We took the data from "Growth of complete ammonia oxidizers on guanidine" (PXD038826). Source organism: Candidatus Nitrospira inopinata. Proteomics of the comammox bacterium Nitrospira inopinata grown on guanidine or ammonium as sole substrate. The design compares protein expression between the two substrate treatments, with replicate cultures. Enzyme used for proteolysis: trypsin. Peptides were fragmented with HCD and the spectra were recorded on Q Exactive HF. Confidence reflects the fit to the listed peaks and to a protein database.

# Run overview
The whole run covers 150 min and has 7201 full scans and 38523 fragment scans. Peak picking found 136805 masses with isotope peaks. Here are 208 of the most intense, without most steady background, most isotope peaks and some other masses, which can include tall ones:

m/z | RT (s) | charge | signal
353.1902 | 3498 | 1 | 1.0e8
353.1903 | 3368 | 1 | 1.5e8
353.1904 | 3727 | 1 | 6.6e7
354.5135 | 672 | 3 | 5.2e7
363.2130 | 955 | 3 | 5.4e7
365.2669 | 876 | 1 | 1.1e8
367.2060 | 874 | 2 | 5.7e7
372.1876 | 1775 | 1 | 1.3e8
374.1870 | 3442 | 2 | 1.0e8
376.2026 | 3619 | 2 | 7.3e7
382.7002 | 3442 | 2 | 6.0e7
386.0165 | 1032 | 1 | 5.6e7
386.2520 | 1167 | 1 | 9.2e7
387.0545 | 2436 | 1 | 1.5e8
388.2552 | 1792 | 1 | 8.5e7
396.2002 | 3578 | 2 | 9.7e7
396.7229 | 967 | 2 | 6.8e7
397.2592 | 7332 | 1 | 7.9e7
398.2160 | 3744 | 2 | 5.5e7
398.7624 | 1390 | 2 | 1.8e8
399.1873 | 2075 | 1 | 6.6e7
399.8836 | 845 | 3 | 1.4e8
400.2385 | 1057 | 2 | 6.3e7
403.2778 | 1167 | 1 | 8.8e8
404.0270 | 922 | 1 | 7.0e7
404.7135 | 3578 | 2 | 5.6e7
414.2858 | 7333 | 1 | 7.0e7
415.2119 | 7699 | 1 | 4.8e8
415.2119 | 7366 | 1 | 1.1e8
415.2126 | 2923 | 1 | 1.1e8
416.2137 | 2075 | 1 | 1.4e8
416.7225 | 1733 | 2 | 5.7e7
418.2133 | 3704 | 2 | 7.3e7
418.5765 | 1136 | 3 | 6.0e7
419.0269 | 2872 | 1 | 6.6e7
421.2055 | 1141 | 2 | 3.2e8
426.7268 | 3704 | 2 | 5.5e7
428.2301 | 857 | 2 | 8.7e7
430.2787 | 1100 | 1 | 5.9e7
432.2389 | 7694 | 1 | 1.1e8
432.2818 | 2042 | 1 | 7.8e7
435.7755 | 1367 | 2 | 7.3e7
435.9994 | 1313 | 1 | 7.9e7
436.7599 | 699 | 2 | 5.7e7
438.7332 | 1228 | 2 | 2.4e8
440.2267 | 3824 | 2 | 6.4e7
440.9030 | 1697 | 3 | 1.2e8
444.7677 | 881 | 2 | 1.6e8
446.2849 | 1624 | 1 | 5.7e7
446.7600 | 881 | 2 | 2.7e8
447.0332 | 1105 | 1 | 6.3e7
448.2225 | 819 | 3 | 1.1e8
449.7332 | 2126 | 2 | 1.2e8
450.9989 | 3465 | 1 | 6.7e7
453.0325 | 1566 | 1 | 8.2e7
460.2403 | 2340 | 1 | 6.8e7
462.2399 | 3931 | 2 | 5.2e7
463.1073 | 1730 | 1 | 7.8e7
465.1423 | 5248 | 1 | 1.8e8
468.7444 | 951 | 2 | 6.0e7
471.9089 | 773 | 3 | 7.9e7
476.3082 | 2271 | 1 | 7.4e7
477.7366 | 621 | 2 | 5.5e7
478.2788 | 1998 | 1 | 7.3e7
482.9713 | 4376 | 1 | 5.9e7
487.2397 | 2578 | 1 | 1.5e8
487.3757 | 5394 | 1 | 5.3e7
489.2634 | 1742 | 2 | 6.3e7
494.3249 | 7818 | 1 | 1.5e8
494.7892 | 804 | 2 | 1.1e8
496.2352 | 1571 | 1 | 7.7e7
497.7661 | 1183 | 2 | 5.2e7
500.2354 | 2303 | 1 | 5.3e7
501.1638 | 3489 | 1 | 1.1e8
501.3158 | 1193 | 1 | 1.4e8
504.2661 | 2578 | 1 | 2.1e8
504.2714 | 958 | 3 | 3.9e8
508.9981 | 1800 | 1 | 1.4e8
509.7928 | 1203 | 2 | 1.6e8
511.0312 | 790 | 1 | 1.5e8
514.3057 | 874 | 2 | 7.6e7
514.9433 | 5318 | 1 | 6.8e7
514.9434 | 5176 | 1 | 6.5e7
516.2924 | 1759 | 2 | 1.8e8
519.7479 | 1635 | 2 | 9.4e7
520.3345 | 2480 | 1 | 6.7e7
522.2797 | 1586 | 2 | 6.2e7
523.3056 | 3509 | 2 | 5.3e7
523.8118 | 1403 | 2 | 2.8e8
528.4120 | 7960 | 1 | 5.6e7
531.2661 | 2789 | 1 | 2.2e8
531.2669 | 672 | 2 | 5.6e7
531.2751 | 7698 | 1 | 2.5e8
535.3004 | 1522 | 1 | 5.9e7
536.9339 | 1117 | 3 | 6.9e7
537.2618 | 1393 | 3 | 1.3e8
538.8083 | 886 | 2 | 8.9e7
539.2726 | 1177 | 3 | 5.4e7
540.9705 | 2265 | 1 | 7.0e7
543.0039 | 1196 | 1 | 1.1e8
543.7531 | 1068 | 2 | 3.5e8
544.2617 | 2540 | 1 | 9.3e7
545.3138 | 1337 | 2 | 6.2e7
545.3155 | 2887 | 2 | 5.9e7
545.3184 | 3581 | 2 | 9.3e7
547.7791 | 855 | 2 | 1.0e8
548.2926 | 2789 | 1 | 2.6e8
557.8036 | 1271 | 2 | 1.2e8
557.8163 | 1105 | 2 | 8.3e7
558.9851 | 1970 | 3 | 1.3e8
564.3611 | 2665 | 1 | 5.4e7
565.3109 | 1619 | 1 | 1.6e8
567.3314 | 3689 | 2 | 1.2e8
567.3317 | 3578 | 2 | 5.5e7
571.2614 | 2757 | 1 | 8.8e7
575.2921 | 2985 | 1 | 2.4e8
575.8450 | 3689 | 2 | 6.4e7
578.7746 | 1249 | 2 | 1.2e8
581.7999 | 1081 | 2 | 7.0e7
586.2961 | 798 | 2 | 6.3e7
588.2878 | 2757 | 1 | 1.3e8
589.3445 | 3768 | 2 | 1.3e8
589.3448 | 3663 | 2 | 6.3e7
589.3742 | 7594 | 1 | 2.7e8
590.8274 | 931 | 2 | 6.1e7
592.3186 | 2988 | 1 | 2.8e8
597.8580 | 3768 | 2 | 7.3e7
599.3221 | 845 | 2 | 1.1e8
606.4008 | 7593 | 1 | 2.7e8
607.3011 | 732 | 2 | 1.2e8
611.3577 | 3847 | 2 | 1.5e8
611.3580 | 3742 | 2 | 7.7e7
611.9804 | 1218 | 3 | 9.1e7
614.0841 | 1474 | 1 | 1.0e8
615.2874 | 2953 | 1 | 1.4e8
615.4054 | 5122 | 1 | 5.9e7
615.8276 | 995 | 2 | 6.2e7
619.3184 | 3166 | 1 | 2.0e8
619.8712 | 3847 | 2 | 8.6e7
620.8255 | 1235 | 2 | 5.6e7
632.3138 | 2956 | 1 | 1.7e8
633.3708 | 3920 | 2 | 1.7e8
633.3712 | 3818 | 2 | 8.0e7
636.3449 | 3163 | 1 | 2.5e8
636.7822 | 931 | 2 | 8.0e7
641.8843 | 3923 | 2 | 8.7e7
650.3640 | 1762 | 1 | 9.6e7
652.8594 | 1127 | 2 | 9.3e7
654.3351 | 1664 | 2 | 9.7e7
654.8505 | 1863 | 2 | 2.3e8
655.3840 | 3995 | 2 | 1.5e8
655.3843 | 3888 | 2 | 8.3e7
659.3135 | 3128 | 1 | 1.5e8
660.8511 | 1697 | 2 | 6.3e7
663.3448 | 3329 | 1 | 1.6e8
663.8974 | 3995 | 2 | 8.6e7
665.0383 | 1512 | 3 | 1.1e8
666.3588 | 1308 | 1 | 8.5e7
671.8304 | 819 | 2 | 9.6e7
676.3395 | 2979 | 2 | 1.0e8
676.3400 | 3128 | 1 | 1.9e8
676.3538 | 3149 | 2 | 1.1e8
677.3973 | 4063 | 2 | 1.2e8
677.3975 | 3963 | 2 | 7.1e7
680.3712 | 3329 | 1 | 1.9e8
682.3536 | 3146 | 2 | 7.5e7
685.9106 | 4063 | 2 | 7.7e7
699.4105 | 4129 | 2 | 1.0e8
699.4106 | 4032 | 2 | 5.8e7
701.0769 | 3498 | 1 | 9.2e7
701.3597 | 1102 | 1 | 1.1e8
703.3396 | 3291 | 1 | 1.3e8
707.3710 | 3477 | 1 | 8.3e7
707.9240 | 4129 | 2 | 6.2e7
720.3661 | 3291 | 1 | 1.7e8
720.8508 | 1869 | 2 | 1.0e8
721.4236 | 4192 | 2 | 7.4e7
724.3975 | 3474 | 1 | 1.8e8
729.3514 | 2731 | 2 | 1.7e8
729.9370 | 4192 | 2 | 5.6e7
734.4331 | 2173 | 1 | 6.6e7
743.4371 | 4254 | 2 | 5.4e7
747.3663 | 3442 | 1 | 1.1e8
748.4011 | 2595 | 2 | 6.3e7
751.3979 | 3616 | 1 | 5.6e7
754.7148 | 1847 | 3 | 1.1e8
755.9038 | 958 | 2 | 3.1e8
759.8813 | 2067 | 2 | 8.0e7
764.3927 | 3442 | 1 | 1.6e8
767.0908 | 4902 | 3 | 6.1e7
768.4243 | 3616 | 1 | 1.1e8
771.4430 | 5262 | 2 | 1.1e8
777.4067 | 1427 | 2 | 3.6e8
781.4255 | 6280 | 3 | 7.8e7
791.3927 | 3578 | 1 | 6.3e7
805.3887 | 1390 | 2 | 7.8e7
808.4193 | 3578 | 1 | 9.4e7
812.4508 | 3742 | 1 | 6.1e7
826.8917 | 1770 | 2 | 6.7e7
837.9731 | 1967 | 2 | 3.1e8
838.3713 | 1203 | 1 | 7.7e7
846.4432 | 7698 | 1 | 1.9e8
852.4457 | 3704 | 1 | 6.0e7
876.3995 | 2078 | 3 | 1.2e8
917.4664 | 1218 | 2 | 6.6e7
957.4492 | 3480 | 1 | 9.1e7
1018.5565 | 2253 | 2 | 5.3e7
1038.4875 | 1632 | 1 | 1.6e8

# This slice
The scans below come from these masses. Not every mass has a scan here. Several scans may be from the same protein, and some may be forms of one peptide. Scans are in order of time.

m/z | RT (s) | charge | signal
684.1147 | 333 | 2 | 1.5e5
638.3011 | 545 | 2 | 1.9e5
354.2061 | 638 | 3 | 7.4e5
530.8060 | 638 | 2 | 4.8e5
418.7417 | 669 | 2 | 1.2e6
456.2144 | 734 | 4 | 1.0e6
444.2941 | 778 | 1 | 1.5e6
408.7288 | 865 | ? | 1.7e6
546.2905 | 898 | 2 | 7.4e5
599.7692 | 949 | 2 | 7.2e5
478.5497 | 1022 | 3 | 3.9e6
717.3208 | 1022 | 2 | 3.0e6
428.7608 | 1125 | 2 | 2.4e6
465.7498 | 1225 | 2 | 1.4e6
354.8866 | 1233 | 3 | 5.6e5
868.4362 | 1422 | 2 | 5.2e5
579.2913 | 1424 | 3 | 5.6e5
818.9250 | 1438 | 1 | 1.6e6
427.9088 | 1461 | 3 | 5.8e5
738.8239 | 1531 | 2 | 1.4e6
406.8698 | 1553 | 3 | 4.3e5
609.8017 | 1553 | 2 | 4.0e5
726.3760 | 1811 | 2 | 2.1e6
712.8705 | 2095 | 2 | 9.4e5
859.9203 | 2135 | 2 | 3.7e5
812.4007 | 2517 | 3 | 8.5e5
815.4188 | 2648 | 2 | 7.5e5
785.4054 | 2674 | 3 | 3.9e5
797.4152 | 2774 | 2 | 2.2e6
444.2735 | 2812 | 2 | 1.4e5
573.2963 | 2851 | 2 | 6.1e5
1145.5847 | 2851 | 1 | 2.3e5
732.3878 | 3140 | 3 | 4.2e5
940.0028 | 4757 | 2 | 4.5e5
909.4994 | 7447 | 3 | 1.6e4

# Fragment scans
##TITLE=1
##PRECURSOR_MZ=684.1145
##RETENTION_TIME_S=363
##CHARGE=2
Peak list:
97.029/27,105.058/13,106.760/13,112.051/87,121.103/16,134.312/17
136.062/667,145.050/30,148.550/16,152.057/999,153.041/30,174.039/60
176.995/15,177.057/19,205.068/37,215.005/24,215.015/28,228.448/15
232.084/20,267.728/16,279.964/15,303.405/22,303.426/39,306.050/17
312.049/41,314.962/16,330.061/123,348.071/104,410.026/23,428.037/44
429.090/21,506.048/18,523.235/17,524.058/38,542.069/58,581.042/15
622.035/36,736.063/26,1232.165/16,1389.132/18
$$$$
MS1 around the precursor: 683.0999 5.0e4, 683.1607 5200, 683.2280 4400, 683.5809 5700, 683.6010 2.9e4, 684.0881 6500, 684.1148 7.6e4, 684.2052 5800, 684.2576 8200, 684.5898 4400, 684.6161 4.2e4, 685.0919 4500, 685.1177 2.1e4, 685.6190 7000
Candidate: no peptide assigned

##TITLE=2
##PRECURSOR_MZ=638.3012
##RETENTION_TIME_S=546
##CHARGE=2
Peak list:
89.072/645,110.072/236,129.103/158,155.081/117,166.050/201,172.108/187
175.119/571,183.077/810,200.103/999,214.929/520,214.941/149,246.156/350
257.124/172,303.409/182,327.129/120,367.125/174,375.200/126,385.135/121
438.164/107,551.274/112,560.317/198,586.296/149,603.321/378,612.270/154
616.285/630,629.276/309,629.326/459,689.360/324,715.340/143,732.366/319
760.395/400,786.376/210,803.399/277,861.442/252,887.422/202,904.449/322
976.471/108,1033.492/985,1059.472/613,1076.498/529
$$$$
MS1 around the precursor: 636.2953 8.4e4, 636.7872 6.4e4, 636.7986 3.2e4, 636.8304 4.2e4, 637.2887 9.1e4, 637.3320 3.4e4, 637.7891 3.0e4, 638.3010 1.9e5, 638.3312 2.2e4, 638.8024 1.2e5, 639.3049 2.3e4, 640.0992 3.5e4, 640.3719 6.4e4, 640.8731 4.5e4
Candidate: AQGDTAEGK(+43.01)EAR
Certainty: 90%
Peak assignments: 175.119 (y1), 246.156 (y2), 375.200 (y3), 603.321 (y5), 732.366 (y6), 803.399 (y7), 904.449 (y8), 1076.498 (y10), 200.103 (b2), 257.124 (b3), 586.296 (y5-NH3), 715.340 (y6-NH3), 786.376 (y7-NH3), 887.422 (y8-NH3), 1059.472 (y10-NH3), 183.077 (b2-NH3), 172.108 (a2)

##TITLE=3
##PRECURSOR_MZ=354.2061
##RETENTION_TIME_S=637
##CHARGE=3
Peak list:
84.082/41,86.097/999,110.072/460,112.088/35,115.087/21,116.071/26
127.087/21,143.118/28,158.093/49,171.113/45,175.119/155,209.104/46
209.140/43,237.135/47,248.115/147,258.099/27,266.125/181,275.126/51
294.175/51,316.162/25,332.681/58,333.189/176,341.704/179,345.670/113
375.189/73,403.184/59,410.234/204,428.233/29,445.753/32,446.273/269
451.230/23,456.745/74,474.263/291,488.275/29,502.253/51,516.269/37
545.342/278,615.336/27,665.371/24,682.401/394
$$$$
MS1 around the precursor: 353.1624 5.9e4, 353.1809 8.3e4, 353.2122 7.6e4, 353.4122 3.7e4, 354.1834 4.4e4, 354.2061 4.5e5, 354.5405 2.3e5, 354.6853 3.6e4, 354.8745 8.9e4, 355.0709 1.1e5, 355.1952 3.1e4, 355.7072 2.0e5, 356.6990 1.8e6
Candidate: LGAHHVIGTR
Certainty: 99%
Peak assignments: 175.119 (y1), 333.189 (y3), 446.273 (y4), 545.342 (y5), 682.401 (y6), 341.704 (y6++), 410.234 (y7++), 445.753 (y8++), 474.263 (y9++), 171.113 (b2), 516.269 (b5), 615.336 (b6), 158.093 (y1-NH3), 316.162 (y3-NH3), 665.371 (y6-NH3), 143.118 (a2), 488.275 (a5), 209.104 (int(AH)), 209.140 (int(HV-CO)), 237.135 (int(HV)), 266.125 (int(GAH)), 275.126 (int(HH)), 403.184 (int(GAHH)), 86.097 (L/I immonium), 110.072 (H immonium), 112.088 (R-NH3 immonium)

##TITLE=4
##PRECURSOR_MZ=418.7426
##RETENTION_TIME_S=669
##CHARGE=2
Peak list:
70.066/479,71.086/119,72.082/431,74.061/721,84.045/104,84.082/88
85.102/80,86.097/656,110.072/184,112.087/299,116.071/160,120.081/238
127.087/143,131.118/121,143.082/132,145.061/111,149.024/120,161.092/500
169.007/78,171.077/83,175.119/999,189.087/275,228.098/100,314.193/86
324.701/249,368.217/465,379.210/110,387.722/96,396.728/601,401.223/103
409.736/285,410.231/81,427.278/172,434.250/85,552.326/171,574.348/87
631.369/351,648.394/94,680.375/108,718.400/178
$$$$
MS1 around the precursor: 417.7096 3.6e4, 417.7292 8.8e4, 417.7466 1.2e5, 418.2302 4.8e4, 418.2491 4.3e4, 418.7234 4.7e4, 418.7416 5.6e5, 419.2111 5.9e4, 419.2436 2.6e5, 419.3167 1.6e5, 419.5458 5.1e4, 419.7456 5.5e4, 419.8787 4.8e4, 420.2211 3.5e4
Candidate: TSGFIRR
Certainty: 95%
Peak assignments: 175.119 (y1), 648.394 (y5), 324.701 (y5++), 368.217 (y6++), 189.087 (b2), 314.193 (y2-NH3), 427.278 (y3-NH3), 574.348 (y4-NH3), 631.369 (y5-NH3), 718.400 (y6-NH3), 171.077 (b2-H2O), 228.098 (b3-H2O), 74.061 (a1), 161.092 (a2), 409.736 (precursor-H2O++), 410.231 (precursor-NH3++), 145.061 (int(SG)), 86.097 (L/I immonium), 112.087 (R-NH3 immonium), 120.081 (F immonium)

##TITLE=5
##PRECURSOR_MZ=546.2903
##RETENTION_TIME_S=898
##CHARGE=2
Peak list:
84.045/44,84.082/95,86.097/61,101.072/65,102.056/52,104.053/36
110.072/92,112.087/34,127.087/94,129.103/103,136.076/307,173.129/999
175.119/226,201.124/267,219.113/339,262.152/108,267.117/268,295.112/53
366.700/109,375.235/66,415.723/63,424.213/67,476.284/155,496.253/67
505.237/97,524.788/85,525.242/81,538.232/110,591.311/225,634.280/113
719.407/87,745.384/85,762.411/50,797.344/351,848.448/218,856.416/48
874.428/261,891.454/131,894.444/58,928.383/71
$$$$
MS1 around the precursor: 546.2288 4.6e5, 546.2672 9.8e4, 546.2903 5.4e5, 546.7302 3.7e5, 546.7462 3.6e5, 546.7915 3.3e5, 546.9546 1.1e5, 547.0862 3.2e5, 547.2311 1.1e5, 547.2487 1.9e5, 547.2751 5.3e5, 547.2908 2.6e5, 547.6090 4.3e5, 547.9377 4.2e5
Candidate: TVEK(+43.01)DTLSR
Certainty: 90%
Peak assignments: 175.119 (y1), 262.152 (y2), 375.235 (y3), 476.284 (y4), 591.311 (y5), 762.411 (y6), 891.454 (y7), 201.124 (b2), 745.384 (y6-NH3), 874.428 (y7-NH3), 173.129 (a2), 84.045 (E-H2O immonium), 86.097 (L/I immonium), 102.056 (E immonium), 112.087 (R-NH3 immonium)

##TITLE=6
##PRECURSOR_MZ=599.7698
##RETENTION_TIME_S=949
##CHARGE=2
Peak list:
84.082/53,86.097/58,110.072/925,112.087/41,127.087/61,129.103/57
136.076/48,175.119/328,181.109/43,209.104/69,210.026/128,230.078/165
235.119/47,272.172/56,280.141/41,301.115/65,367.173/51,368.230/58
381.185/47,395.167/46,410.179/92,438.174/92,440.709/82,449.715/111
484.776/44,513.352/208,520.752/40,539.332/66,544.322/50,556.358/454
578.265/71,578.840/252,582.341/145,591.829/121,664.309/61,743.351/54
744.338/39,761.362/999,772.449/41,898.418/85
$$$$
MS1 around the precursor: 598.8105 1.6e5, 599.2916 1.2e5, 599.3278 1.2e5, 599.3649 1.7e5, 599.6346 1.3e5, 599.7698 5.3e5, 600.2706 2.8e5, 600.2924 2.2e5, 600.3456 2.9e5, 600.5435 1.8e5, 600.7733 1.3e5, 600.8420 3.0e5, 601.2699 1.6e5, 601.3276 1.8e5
Candidate: (+43.01)-DAAHPTLC(+57.02)DR
Certainty: 85%
Peak assignments: 175.119 (y1), 664.309 (y5), 761.362 (y6), 381.185 (y6++), 898.418 (y7), 449.715 (y7++), 520.752 (y9++), 230.078 (b2), 301.115 (b3), 438.174 (b4), 743.351 (y6-H2O), 744.338 (y6-NH3), 440.709 (y7-H2O++), 410.179 (a4), 181.109 (int(AH-CO)), 209.104 (int(AH)), 235.119 (int(HP)), 280.141 (int(AAH)), 86.097 (L/I immonium), 110.072 (H immonium), 112.087 (R-NH3 immonium)

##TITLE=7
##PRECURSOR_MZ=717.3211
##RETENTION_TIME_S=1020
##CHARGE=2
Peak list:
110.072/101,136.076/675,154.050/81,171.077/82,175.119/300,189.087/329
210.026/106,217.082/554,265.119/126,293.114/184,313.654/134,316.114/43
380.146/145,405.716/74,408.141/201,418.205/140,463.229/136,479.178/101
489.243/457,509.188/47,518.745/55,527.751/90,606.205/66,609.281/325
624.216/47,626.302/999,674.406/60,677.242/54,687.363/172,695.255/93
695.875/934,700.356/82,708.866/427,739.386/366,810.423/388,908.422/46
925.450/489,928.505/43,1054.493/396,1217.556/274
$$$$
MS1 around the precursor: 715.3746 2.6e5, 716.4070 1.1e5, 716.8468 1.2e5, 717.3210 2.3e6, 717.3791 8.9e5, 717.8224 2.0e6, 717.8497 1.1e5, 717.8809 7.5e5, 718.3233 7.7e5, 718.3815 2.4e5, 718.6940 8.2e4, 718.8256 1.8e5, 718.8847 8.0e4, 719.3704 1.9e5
Candidate: SEYEDAIHANER
Certainty: 99%
Peak assignments: 175.119 (y1), 418.205 (y3), 489.243 (y4), 626.302 (y5), 739.386 (y6), 810.423 (y7), 405.716 (y7++), 925.450 (y8), 463.229 (y8++), 1054.493 (y9), 527.751 (y9++), 1217.556 (y10), 609.281 (y10++), 217.082 (b2), 380.146 (b3), 509.188 (b4), 624.216 (b5), 695.255 (b6), 908.422 (y8-NH3), 518.745 (y9-H2O++), 606.205 (b5-H2O), 677.242 (b6-H2O), 189.087 (a2), 265.119 (int(EY-CO)), 293.114 (int(EY)), 316.114 (int(EDA)), 408.141 (int(YED)), 479.178 (int(YEDA)), 110.072 (H immonium), 136.076 (Y immonium)

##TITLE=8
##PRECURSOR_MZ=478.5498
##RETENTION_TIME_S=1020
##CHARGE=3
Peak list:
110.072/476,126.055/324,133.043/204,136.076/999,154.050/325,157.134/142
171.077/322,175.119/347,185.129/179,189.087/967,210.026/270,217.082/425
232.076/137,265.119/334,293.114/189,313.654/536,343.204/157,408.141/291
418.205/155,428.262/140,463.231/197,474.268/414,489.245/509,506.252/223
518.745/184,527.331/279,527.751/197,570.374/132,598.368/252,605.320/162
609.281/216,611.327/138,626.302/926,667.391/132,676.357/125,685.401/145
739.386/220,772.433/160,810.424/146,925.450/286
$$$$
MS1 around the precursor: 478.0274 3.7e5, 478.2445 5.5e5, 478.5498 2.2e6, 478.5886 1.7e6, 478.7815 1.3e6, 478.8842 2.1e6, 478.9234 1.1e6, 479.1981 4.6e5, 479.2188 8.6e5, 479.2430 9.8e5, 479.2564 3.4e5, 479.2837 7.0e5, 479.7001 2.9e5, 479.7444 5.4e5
Same neutral mass as scan 7, in a different charge state and at about the same time. Shared peaks include scan 7's y4, y5, y6, y7, y8, y8++, y9++ and y10++.
Candidate: SEYEDAIHANER
Certainty: 99%
Peak assignments: 175.119 (y1), 418.205 (y3), 489.245 (y4), 626.302 (y5), 313.654 (y5++), 739.386 (y6), 810.424 (y7), 925.450 (y8), 463.231 (y8++), 527.751 (y9++), 609.281 (y10++), 217.082 (b2), 518.745 (y9-H2O++), 189.087 (a2), 157.134 (int(AI-CO)), 185.129 (int(AI)), 265.119 (int(EY-CO)), 293.114 (int(EY)), 408.141 (int(YED)), 110.072 (H immonium), 136.076 (Y immonium)

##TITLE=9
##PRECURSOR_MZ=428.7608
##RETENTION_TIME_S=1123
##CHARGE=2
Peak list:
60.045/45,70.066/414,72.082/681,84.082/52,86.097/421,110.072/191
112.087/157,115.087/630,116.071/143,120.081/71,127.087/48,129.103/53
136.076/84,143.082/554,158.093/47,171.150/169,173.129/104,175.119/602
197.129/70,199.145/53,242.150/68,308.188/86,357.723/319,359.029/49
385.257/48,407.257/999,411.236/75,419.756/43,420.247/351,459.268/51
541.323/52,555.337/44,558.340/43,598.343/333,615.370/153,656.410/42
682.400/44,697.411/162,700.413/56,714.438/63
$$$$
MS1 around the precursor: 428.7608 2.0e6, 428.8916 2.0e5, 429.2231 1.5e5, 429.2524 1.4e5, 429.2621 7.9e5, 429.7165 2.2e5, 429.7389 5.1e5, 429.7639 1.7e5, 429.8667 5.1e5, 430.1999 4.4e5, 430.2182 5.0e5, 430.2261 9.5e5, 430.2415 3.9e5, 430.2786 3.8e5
Candidate: (+43.01)-VVGNIRR
Certainty: 90%
Peak assignments: 175.119 (y1), 615.370 (y5), 308.188 (y5++), 714.438 (y6), 357.723 (y6++), 143.082 (b1), 242.150 (b2), 682.400 (b6), 158.093 (y1-NH3), 541.323 (y4-NH3), 598.343 (y5-NH3), 697.411 (y6-NH3), 115.087 (a1), 419.756 (precursor-H2O++), 420.247 (precursor-NH3++), 72.082 (V immonium), 86.097 (L/I immonium), 112.087 (R-NH3 immonium)

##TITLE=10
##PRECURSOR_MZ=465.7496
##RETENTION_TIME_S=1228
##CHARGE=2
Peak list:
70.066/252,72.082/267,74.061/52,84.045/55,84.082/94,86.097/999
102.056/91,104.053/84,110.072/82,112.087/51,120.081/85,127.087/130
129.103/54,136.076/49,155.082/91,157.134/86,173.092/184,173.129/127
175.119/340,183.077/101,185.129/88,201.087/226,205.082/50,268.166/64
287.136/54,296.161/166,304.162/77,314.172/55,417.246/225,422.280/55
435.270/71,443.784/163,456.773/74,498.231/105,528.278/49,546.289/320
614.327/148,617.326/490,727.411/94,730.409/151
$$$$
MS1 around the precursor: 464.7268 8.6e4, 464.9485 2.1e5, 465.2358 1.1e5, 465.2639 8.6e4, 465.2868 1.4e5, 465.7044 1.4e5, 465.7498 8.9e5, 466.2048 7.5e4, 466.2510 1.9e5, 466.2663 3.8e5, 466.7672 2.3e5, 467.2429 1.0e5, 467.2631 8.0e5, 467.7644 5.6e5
Candidate: EALAEIER
Certainty: 99%
Peak assignments: 175.119 (y1), 304.162 (y2), 417.246 (y3), 546.289 (y4), 617.326 (y5), 730.409 (y6), 201.087 (b2), 314.172 (b3), 287.136 (y2-NH3), 528.278 (y4-H2O), 183.077 (b2-H2O), 296.161 (b3-H2O), 102.056 (a1), 173.092 (a2), 157.134 (int(AL-CO)), 185.129 (int(AL)), 84.045 (E-H2O immonium), 86.097 (L/I immonium), 112.087 (R-NH3 immonium)

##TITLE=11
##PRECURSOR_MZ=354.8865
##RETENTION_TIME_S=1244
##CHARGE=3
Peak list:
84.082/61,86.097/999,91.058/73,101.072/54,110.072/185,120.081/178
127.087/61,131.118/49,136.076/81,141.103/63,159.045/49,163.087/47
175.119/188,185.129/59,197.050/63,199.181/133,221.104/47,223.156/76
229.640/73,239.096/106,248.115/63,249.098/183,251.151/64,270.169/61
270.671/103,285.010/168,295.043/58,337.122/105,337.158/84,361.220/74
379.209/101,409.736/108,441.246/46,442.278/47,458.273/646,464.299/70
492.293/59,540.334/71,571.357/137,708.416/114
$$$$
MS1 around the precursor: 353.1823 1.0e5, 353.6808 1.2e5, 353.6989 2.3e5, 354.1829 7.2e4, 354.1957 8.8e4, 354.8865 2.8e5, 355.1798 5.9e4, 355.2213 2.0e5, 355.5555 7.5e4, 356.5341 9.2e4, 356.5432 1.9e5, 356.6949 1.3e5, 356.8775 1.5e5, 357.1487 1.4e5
Candidate: LLQHIPSVR
Certainty: 99%
Peak assignments: 175.119 (y1), 361.220 (y3), 458.273 (y4), 229.640 (y4++), 571.357 (y5), 708.416 (y6), 492.293 (b4), 441.246 (y4-NH3), 409.736 (y7-H2O++), 199.181 (a2), 464.299 (a4), 223.156 (int(HI-CO)), 251.151 (int(HI)), 379.209 (int(LQH)), 86.097 (L/I immonium), 101.072 (Q immonium), 110.072 (H immonium)

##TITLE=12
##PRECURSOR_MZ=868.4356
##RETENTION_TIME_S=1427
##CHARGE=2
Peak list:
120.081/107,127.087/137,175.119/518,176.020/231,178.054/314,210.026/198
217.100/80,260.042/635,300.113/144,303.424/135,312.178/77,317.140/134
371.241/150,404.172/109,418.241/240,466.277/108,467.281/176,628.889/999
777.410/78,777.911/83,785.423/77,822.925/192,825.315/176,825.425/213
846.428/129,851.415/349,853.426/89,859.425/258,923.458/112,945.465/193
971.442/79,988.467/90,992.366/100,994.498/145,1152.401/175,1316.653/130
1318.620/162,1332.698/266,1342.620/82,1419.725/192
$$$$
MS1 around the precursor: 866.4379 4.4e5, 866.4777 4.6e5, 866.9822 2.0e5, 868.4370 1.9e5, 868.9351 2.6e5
Candidate: C(+57.02)RSPQLAYAAAEATAR
Certainty: 90%
Peak assignments: 175.119 (y1), 418.241 (y4), 923.458 (y9), 994.498 (y10), 1332.698 (y13), 1419.725 (y14), 317.140 (b2), 404.172 (b3), 1318.620 (b12), 300.113 (b2-NH3), 859.425 (precursor-H2O++)

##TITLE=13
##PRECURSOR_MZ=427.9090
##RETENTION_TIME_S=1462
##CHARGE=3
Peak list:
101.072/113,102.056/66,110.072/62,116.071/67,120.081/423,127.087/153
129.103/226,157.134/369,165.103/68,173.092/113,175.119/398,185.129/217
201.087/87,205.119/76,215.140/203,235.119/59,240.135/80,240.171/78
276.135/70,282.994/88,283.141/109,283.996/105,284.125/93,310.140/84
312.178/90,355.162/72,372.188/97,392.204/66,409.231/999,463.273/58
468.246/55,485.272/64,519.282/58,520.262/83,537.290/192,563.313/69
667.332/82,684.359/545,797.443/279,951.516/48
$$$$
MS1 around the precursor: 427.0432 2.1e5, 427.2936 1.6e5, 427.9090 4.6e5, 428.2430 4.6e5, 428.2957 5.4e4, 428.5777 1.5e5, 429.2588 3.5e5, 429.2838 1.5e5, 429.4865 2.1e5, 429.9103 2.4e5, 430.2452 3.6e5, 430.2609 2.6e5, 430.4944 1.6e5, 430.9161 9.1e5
Candidate: (+43.01)-LAEKIFQPHR
Certainty: 80%
Next best: LAEK(+43.01)IFQPHR [10%]
The site of the modification is ambiguous.
Peak assignments (top candidate): 175.119 (y1), 312.178 (y2), 409.231 (y3), 205.119 (y3++), 537.290 (y4), 684.359 (y5), 797.443 (y6), 463.273 (y7++), 563.313 (y9++), 485.272 (b4), 392.204 (y3-NH3), 520.262 (y4-NH3), 667.332 (y5-NH3), 519.282 (y8-NH3++), 468.246 (b4-NH3), 129.103 (a1), 173.092 (int(AE-CO)), 201.087 (int(AE)), 235.119 (int(PH)), 276.135 (int(FQ)), 101.072 (Q immonium), 102.056 (E immonium), 110.072 (H immonium), 120.081 (F immonium)

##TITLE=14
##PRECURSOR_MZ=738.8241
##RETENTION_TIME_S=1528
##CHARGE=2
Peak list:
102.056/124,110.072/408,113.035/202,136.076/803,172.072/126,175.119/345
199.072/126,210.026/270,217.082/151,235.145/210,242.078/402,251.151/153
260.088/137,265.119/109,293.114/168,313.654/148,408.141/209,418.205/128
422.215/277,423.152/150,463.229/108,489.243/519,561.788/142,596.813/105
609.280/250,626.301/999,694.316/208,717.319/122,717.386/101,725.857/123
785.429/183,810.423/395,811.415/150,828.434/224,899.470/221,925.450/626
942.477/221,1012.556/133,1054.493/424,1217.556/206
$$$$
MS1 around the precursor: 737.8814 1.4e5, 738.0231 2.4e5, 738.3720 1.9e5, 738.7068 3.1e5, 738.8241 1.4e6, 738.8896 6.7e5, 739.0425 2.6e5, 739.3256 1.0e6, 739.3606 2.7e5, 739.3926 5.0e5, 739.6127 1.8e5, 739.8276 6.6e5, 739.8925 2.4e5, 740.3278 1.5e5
Against scan 7, the neutral mass is about 43.01 Da heavier. The peaks in common include that scan's y4, y5, y7, y8, y8++, y9, y10 and y10++. Shifted by that mass: that scan's b2 to 260.088, b3 to 423.152.
Candidate: (+43.01)-SEYEDAIHANER
Certainty: 90%
Peak assignments: 175.119 (y1), 418.205 (y3), 489.243 (y4), 626.301 (y5), 810.423 (y7), 925.450 (y8), 463.229 (y8++), 1054.493 (y9), 1217.556 (y10), 609.280 (y10++), 260.088 (b2), 423.152 (b3), 242.078 (b2-H2O), 251.151 (int(IH)), 265.119 (int(EY-CO)), 293.114 (int(EY)), 408.141 (int(YED)), 102.056 (E immonium), 110.072 (H immonium), 136.076 (Y immonium)

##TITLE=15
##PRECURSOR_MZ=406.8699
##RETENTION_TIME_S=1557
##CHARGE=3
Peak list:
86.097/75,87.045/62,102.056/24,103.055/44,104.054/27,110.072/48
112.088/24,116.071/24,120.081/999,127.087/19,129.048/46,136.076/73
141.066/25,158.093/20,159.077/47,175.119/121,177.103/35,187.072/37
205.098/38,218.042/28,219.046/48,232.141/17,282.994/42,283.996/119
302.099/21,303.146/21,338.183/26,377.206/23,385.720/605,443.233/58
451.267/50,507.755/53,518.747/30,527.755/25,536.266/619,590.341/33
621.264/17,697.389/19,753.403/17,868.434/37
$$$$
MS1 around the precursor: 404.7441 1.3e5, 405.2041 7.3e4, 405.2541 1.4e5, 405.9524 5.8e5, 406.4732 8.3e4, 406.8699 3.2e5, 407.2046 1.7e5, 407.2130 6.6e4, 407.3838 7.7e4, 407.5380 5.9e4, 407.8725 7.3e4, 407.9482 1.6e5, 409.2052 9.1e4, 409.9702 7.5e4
Candidate: FGEDYRIYR
Certainty: 99%
Peak assignments: 175.119 (y1), 338.183 (y2), 451.267 (y3), 385.720 (y5++), 443.233 (y6++), 507.755 (y7++), 536.266 (y8++), 205.098 (b2), 158.093 (y1-NH3), 590.341 (y4-NH3), 753.403 (y5-NH3), 377.206 (y5-NH3++), 868.434 (y6-NH3), 527.755 (y8-NH3++), 177.103 (a2), 159.077 (int(GE-CO)), 187.072 (int(GE)), 302.099 (int(GED)), 86.097 (L/I immonium), 102.056 (E immonium), 112.088 (R-NH3 immonium), 120.081 (F immonium), 136.076 (Y immonium)

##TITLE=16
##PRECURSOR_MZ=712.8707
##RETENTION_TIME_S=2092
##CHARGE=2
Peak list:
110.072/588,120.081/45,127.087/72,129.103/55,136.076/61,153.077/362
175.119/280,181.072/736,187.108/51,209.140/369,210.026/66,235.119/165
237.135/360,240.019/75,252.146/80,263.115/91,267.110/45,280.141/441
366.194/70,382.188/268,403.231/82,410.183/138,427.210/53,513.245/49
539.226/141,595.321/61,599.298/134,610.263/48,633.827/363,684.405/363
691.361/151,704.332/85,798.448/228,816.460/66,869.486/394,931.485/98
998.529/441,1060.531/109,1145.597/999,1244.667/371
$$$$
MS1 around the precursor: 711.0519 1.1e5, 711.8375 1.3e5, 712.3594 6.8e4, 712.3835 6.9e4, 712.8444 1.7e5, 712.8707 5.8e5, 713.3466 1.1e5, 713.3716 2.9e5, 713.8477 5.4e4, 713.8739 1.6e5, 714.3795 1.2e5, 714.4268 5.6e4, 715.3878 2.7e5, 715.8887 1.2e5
Candidate: (+43.01)-HVFEANPAIVER
Certainty: 90%
Peak assignments: 175.119 (y1), 403.231 (y3), 684.405 (y6), 798.448 (y7), 869.486 (y8), 998.529 (y9), 1145.597 (y10), 1244.667 (y11), 181.072 (b1), 280.141 (b2), 427.210 (b3), 153.077 (a1), 252.146 (a2), 110.072 (H immonium), 120.081 (F immonium)

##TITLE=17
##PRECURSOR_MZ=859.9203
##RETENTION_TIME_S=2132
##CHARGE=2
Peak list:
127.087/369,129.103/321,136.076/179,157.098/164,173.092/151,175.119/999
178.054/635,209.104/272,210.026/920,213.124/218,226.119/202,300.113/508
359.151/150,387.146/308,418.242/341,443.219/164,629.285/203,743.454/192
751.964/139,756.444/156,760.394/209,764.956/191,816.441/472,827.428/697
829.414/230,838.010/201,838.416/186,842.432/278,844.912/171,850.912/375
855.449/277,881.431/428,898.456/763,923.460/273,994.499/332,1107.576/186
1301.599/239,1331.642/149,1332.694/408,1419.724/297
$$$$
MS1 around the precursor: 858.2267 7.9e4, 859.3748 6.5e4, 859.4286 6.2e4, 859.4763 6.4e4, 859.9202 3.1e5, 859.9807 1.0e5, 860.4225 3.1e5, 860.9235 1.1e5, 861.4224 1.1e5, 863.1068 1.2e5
Relative to scan 12, this peptide measures about 17.03 Da lighter. Recurring here: scan 12's y1, y4, y9, y10, y13 and y14. Shifted by that mass: scan 12's b2 to 300.113, b3 to 387.146, b12 to 1301.599.
Candidate: C(+39.99)RSPQLAYAAAEATAR
Certainty: 75%
Peak assignments: 175.119 (y1), 418.242 (y4), 760.394 (y8), 923.460 (y9), 994.499 (y10), 1107.576 (y11), 1332.694 (y13), 1419.724 (y14), 300.113 (b2), 387.146 (b3), 1301.599 (b12), 359.151 (a3), 850.912 (precursor-H2O++), 136.076 (Y immonium)

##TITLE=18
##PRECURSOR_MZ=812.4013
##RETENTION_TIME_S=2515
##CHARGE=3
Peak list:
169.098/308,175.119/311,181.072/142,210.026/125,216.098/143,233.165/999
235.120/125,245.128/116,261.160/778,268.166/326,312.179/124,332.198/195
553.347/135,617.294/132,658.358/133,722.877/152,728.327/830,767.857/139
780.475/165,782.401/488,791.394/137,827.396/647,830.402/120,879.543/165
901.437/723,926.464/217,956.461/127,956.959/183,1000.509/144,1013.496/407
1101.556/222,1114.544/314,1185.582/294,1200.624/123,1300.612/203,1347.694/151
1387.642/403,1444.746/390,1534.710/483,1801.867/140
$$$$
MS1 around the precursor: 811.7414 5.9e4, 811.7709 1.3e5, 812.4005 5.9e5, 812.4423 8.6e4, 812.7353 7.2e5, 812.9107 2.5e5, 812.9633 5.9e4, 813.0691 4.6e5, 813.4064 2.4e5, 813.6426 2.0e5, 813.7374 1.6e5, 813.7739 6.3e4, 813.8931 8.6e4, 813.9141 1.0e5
Candidate: FLASSQPAVFSDATSVVGC(+57.02)QAHR
Certainty: 99%
Peak assignments: 175.119 (y1), 312.179 (y2), 728.327 (y6), 827.396 (y7), 926.464 (y8), 1013.496 (y9), 1114.544 (y10), 1185.582 (y11), 1300.612 (y12), 1387.642 (y13), 1534.710 (y14), 767.857 (y14++), 1801.867 (y17), 901.437 (y17++), 261.160 (b2), 332.198 (b3), 956.461 (y18-H2O++), 956.959 (y18-NH3++), 617.294 (b6-NH3), 233.165 (a2), 169.098 (int(PA)), 216.098 (int(SQ)), 268.166 (int(PAV))

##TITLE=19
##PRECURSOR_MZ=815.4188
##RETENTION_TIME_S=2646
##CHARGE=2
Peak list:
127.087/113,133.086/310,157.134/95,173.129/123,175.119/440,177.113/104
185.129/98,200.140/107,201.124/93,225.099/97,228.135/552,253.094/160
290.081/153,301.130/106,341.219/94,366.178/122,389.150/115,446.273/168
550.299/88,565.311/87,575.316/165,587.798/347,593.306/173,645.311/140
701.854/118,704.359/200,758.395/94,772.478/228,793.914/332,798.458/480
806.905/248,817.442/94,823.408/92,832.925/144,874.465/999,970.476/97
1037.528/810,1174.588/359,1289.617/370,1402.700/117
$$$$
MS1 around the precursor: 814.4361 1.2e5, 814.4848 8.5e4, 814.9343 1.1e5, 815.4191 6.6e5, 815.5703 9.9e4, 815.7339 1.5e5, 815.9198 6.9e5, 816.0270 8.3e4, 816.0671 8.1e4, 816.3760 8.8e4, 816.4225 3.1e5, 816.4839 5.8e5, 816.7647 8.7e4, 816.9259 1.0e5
Candidate: (+43.01)-AIIDHYGIEEATVR
Certainty: 90%
Peak assignments: 175.119 (y1), 446.273 (y4), 575.316 (y5), 704.359 (y6), 817.442 (y7), 874.465 (y8), 1037.528 (y9), 1174.588 (y10), 587.798 (y10++), 1289.617 (y11), 645.311 (y11++), 1402.700 (y12), 701.854 (y12++), 758.395 (y13++), 228.135 (b2), 341.219 (b3), 593.306 (b5), 200.140 (a2), 565.311 (a5), 806.905 (precursor-NH3++), 173.129 (int(TV-CO)), 201.124 (int(TV)), 225.099 (int(DH-CO)), 253.094 (int(DH)), 301.130 (int(HY)), 366.178 (int(IDH))

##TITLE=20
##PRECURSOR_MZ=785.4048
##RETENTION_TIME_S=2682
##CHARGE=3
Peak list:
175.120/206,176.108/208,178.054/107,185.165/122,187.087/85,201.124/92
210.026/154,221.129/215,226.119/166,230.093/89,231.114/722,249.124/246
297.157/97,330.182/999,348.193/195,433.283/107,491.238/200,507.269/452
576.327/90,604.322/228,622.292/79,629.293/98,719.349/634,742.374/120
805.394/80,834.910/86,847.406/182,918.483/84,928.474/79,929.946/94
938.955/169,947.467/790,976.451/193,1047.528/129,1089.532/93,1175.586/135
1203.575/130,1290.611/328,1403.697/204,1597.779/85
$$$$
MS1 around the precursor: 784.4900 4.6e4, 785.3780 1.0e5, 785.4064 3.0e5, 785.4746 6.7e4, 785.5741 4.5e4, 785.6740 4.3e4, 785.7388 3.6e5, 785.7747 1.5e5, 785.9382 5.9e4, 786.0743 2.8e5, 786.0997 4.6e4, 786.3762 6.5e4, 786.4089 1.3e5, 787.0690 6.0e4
Candidate: FTVIPQAGHLSNLEQPDAFNR
Certainty: 99%
Peak assignments: 175.120 (y1), 507.269 (y4), 622.292 (y5), 719.349 (y6), 847.406 (y7), 976.451 (y8), 1089.532 (y9), 1203.575 (y10), 1290.611 (y11), 1403.697 (y12), 1597.779 (y14), 834.910 (y15++), 947.467 (y17++), 249.124 (b2), 348.193 (b3), 938.955 (y17-NH3++), 231.114 (b2-H2O), 330.182 (b3-H2O), 221.129 (a2), 201.124 (int(TV)), 226.119 (int(PQ)), 297.157 (int(PQA)), 491.238 (int(PQAGH)), 604.322 (int(PQAGHL))

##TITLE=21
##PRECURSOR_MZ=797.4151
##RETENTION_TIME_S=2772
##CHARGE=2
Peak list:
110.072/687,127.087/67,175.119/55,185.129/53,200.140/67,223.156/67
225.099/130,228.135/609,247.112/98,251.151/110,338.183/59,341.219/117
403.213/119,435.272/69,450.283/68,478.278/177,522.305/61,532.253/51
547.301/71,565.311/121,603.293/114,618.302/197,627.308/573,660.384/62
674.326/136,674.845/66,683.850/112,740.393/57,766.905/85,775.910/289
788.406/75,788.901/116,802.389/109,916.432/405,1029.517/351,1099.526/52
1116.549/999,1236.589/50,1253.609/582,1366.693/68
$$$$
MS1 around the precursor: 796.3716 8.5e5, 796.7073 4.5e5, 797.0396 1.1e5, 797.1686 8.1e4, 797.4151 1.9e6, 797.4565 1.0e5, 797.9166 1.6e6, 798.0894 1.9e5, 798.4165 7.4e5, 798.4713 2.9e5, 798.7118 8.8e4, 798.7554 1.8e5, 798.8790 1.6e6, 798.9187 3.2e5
Candidate: (+43.01)-ALLHSINQAAERPM
Certainty: 90%
Peak assignments: 247.112 (y2), 403.213 (y3), 532.253 (y4), 603.293 (y5), 674.326 (y6), 802.389 (y7), 916.432 (y8), 1029.517 (y9), 1116.549 (y10), 1253.609 (y11), 627.308 (y11++), 1366.693 (y12), 683.850 (y12++), 740.393 (y13++), 228.135 (b2), 341.219 (b3), 478.278 (b4), 565.311 (b5), 1099.526 (y10-NH3), 1236.589 (y11-NH3), 618.302 (y11-H2O++), 674.845 (y12-H2O++), 547.301 (b5-H2O), 660.384 (b6-H2O), 200.140 (a2), 450.283 (a4), 788.406 (precursor-H2O++), 788.901 (precursor-NH3++), 223.156 (int(LH-CO)), 225.099 (int(HS)), 251.151 (int(LH)), 338.183 (int(LHS)), 110.072 (H immonium)

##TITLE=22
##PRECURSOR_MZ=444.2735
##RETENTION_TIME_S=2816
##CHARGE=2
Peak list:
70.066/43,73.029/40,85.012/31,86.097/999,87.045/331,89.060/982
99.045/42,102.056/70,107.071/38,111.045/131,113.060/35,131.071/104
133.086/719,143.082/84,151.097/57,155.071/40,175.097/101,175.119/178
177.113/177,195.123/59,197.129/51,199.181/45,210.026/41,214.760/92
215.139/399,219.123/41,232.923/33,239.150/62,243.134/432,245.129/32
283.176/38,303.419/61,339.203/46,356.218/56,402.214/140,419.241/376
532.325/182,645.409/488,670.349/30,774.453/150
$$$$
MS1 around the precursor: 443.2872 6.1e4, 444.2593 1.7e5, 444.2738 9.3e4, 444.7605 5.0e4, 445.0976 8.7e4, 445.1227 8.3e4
Candidate: LELLPFR
Certainty: 98%
Peak assignments: 175.119 (y1), 419.241 (y3), 532.325 (y4), 645.409 (y5), 774.453 (y6), 243.134 (b2), 356.218 (b3), 402.214 (y3-NH3), 215.139 (a2), 245.129 (int(PF)), 70.066 (P immonium), 86.097 (L/I immonium), 102.056 (E immonium)

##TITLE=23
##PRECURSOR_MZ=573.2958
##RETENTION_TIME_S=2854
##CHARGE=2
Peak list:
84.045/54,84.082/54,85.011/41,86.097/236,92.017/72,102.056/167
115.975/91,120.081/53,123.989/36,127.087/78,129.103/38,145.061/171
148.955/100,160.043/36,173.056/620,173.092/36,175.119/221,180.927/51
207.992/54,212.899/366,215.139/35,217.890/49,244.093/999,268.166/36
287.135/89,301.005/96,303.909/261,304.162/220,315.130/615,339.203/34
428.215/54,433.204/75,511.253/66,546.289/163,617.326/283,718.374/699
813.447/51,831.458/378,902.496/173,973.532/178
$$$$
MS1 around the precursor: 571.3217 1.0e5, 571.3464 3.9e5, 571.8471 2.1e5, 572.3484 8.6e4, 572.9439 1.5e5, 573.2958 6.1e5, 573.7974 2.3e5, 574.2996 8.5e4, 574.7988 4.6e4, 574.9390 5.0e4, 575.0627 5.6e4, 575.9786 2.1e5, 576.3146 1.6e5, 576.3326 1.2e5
Candidate: (+43.01)-EAALTALEER
Certainty: 90%
Peak assignments: 175.119 (y1), 304.162 (y2), 433.204 (y3), 546.289 (y4), 617.326 (y5), 718.374 (y6), 831.458 (y7), 902.496 (y8), 973.532 (y9), 173.056 (b1), 244.093 (b2), 315.130 (b3), 428.215 (b4), 813.447 (y7-H2O), 511.253 (b5-H2O), 145.061 (a1), 287.135 (a3), 173.092 (int(TA)), 215.139 (int(LT)), 84.045 (E-H2O immonium), 86.097 (L/I immonium), 102.056 (E immonium)

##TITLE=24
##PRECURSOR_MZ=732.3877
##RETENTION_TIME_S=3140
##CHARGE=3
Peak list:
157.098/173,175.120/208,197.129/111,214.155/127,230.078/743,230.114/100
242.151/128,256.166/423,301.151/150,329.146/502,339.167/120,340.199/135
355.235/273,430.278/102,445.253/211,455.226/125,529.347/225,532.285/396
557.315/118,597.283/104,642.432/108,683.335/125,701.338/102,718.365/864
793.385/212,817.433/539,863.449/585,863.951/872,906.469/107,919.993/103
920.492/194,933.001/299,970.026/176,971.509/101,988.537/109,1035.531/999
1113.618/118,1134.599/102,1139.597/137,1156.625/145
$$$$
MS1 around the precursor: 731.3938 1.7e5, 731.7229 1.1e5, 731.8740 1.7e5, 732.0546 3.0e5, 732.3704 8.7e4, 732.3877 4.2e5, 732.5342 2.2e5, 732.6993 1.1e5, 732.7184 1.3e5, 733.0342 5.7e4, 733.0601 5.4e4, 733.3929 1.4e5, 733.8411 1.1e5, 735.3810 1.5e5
Candidate: unassigned

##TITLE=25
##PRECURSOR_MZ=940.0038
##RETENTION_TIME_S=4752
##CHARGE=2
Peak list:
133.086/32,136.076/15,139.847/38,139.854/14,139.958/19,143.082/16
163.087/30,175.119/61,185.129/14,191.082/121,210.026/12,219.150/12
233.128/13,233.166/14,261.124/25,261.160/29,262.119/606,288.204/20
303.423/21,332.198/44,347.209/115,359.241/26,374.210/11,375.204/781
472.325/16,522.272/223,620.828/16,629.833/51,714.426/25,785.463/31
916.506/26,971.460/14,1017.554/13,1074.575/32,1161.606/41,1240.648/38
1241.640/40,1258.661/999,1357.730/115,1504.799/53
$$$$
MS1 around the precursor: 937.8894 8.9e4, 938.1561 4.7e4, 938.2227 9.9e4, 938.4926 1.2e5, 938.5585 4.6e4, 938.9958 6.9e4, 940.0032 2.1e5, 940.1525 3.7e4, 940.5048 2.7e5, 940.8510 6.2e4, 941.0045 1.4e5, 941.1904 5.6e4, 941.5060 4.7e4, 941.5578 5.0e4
Candidate: (+43.01)-FALFVPSGTMANQLAIR
Certainty: 90%
Peak assignments: 175.119 (y1), 288.204 (y2), 359.241 (y3), 472.325 (y4), 714.426 (y6), 785.463 (y7), 916.506 (y8), 1017.554 (y9), 1074.575 (y10), 1161.606 (y11), 1258.661 (y12), 629.833 (y12++), 1357.730 (y13), 1504.799 (y14), 191.082 (b1), 262.119 (b2), 375.204 (b3), 522.272 (b4), 1240.648 (y12-H2O), 1241.640 (y12-NH3), 620.828 (y12-H2O++), 163.087 (a1), 347.209 (a3), 185.129 (int(AL)), 233.166 (int(LF-CO)), 261.160 (int(LF)), 332.198 (int(ALF))

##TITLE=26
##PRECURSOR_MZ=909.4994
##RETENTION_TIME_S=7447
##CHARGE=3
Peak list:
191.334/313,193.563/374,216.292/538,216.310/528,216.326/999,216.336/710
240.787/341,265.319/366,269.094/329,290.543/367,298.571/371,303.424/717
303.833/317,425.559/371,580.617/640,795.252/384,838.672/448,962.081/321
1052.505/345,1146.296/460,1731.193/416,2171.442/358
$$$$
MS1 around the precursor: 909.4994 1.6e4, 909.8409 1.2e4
Candidate: no confident match

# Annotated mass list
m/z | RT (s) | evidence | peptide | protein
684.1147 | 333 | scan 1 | unassigned | -
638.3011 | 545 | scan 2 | AQGDTAEGK(+43.01)EAR | Putative 3-oxoadipate enol-lactonase (A0A0S4KNC6)
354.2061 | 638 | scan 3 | LGAHHVIGTR | ileS
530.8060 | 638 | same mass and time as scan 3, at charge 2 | LGAHHVIGTR | ileS
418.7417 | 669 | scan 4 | TSGFIRR | Patatin (A0A0S4KT79)
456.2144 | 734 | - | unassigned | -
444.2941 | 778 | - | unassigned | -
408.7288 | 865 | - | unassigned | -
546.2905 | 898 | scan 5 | TVEK(+43.01)DTLSR | Patatin (A0A0S4KT79)
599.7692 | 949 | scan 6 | (+43.01)-DAAHPTLC(+57.02)DR | ileS
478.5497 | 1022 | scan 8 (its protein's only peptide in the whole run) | SEYEDAIHANER | Metallo-beta-lactamase domain-containing protein (A0A0S4KRY1) (rests on one peptide)
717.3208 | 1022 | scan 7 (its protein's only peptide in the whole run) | SEYEDAIHANER | Metallo-beta-lactamase domain-containing protein (A0A0S4KRY1) (rests on one peptide)
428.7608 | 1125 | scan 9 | (+43.01)-VVGNIRR | csb
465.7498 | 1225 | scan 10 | EALAEIER | ileS
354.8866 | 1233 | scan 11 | LLQHIPSVR | ltaA
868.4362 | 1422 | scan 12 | C(+57.02)RSPQLAYAAAEATAR | nagZ
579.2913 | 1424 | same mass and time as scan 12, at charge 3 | C(+57.02)RSPQLAYAAAEATAR | nagZ
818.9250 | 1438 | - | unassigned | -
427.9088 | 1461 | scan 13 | (+43.01)-LAEKIFQPHR (site uncertain) | csb
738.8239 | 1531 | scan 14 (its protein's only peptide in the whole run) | (+43.01)-SEYEDAIHANER | Metallo-beta-lactamase domain-containing protein (A0A0S4KRY1) (rests on one peptide)
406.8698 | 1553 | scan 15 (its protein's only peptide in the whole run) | FGEDYRIYR | Uncharacterized protein (A0A0S4KR50) (rests on one peptide)
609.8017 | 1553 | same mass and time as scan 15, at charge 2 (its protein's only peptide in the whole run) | FGEDYRIYR | Uncharacterized protein (A0A0S4KR50) (rests on one peptide)
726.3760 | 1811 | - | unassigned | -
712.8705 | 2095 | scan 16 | (+43.01)-HVFEANPAIVER | ileS
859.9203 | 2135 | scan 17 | C(+39.99)RSPQLAYAAAEATAR (uncertain) | nagZ, if the peptide is right
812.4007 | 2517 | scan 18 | FLASSQPAVFSDATSVVGC(+57.02)QAHR | nagZ
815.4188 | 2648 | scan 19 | (+43.01)-AIIDHYGIEEATVR | nagZ
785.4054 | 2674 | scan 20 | FTVIPQAGHLSNLEQPDAFNR | Putative 3-oxoadipate enol-lactonase (A0A0S4KNC6)
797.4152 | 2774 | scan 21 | (+43.01)-ALLHSINQAAERPM | nagZ
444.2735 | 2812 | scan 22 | LELLPFR | nagZ
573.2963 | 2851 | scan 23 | (+43.01)-EAALTALEER | ileS
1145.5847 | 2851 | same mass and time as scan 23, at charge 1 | (+43.01)-EAALTALEER | ileS
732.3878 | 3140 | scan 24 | unassigned | -
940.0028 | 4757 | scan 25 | (+43.01)-FALFVPSGTMANQLAIR | ltaA
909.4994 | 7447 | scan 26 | unassigned | -

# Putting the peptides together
- Scans 2 and 20: 2 peptides of Putative 3-oxoadipate enol-lactonase (NITINOP_0973, A0A0S4KNC6, Candidatus Nitrospira). These scans cover residues 119-130 and 233-253 of its 265 residues.
- Scans 3, 6, 10, 16 and 23: 5 peptides of Isoleucine--tRNA ligase (ileS, A0A0S4KR26, Candidatus Nitrospira). These scans cover residues 290-299, 386-397, 444-451, 834-843 and 924-933 of its 939 residues.
- Scans 4 and 5: 2 peptides of Patatin (NITINOP_1521, A0A0S4KT79, Candidatus Nitrospira). These scans cover residues 308-314 and 333-341 of its 470 residues.
- Scans 9 and 13: 2 peptides of CRISPR-associated protein Csb2 (csb, A0A0S4KSM2, Candidatus Nitrospira). These scans cover residues 99-108 and 329-335 of its 522 residues.
- Scans 11 and 25: 2 peptides of L-allo-threonine aldolase (ltaA, A0A0S4KUV9, Candidatus Nitrospira). These scans cover residues 51-67 and 265-273 of its 343 residues.
- Scans 12, 18, 19, 21 and 22: 5 peptides of Beta-N-acetylglucosaminidase (nagZ, A0A0S4KNX7, Candidatus Nitrospira). These scans cover residues 96-111, 199-205, 261-274 and 327-363 of its 363 residues. Scan 17 may belong here too.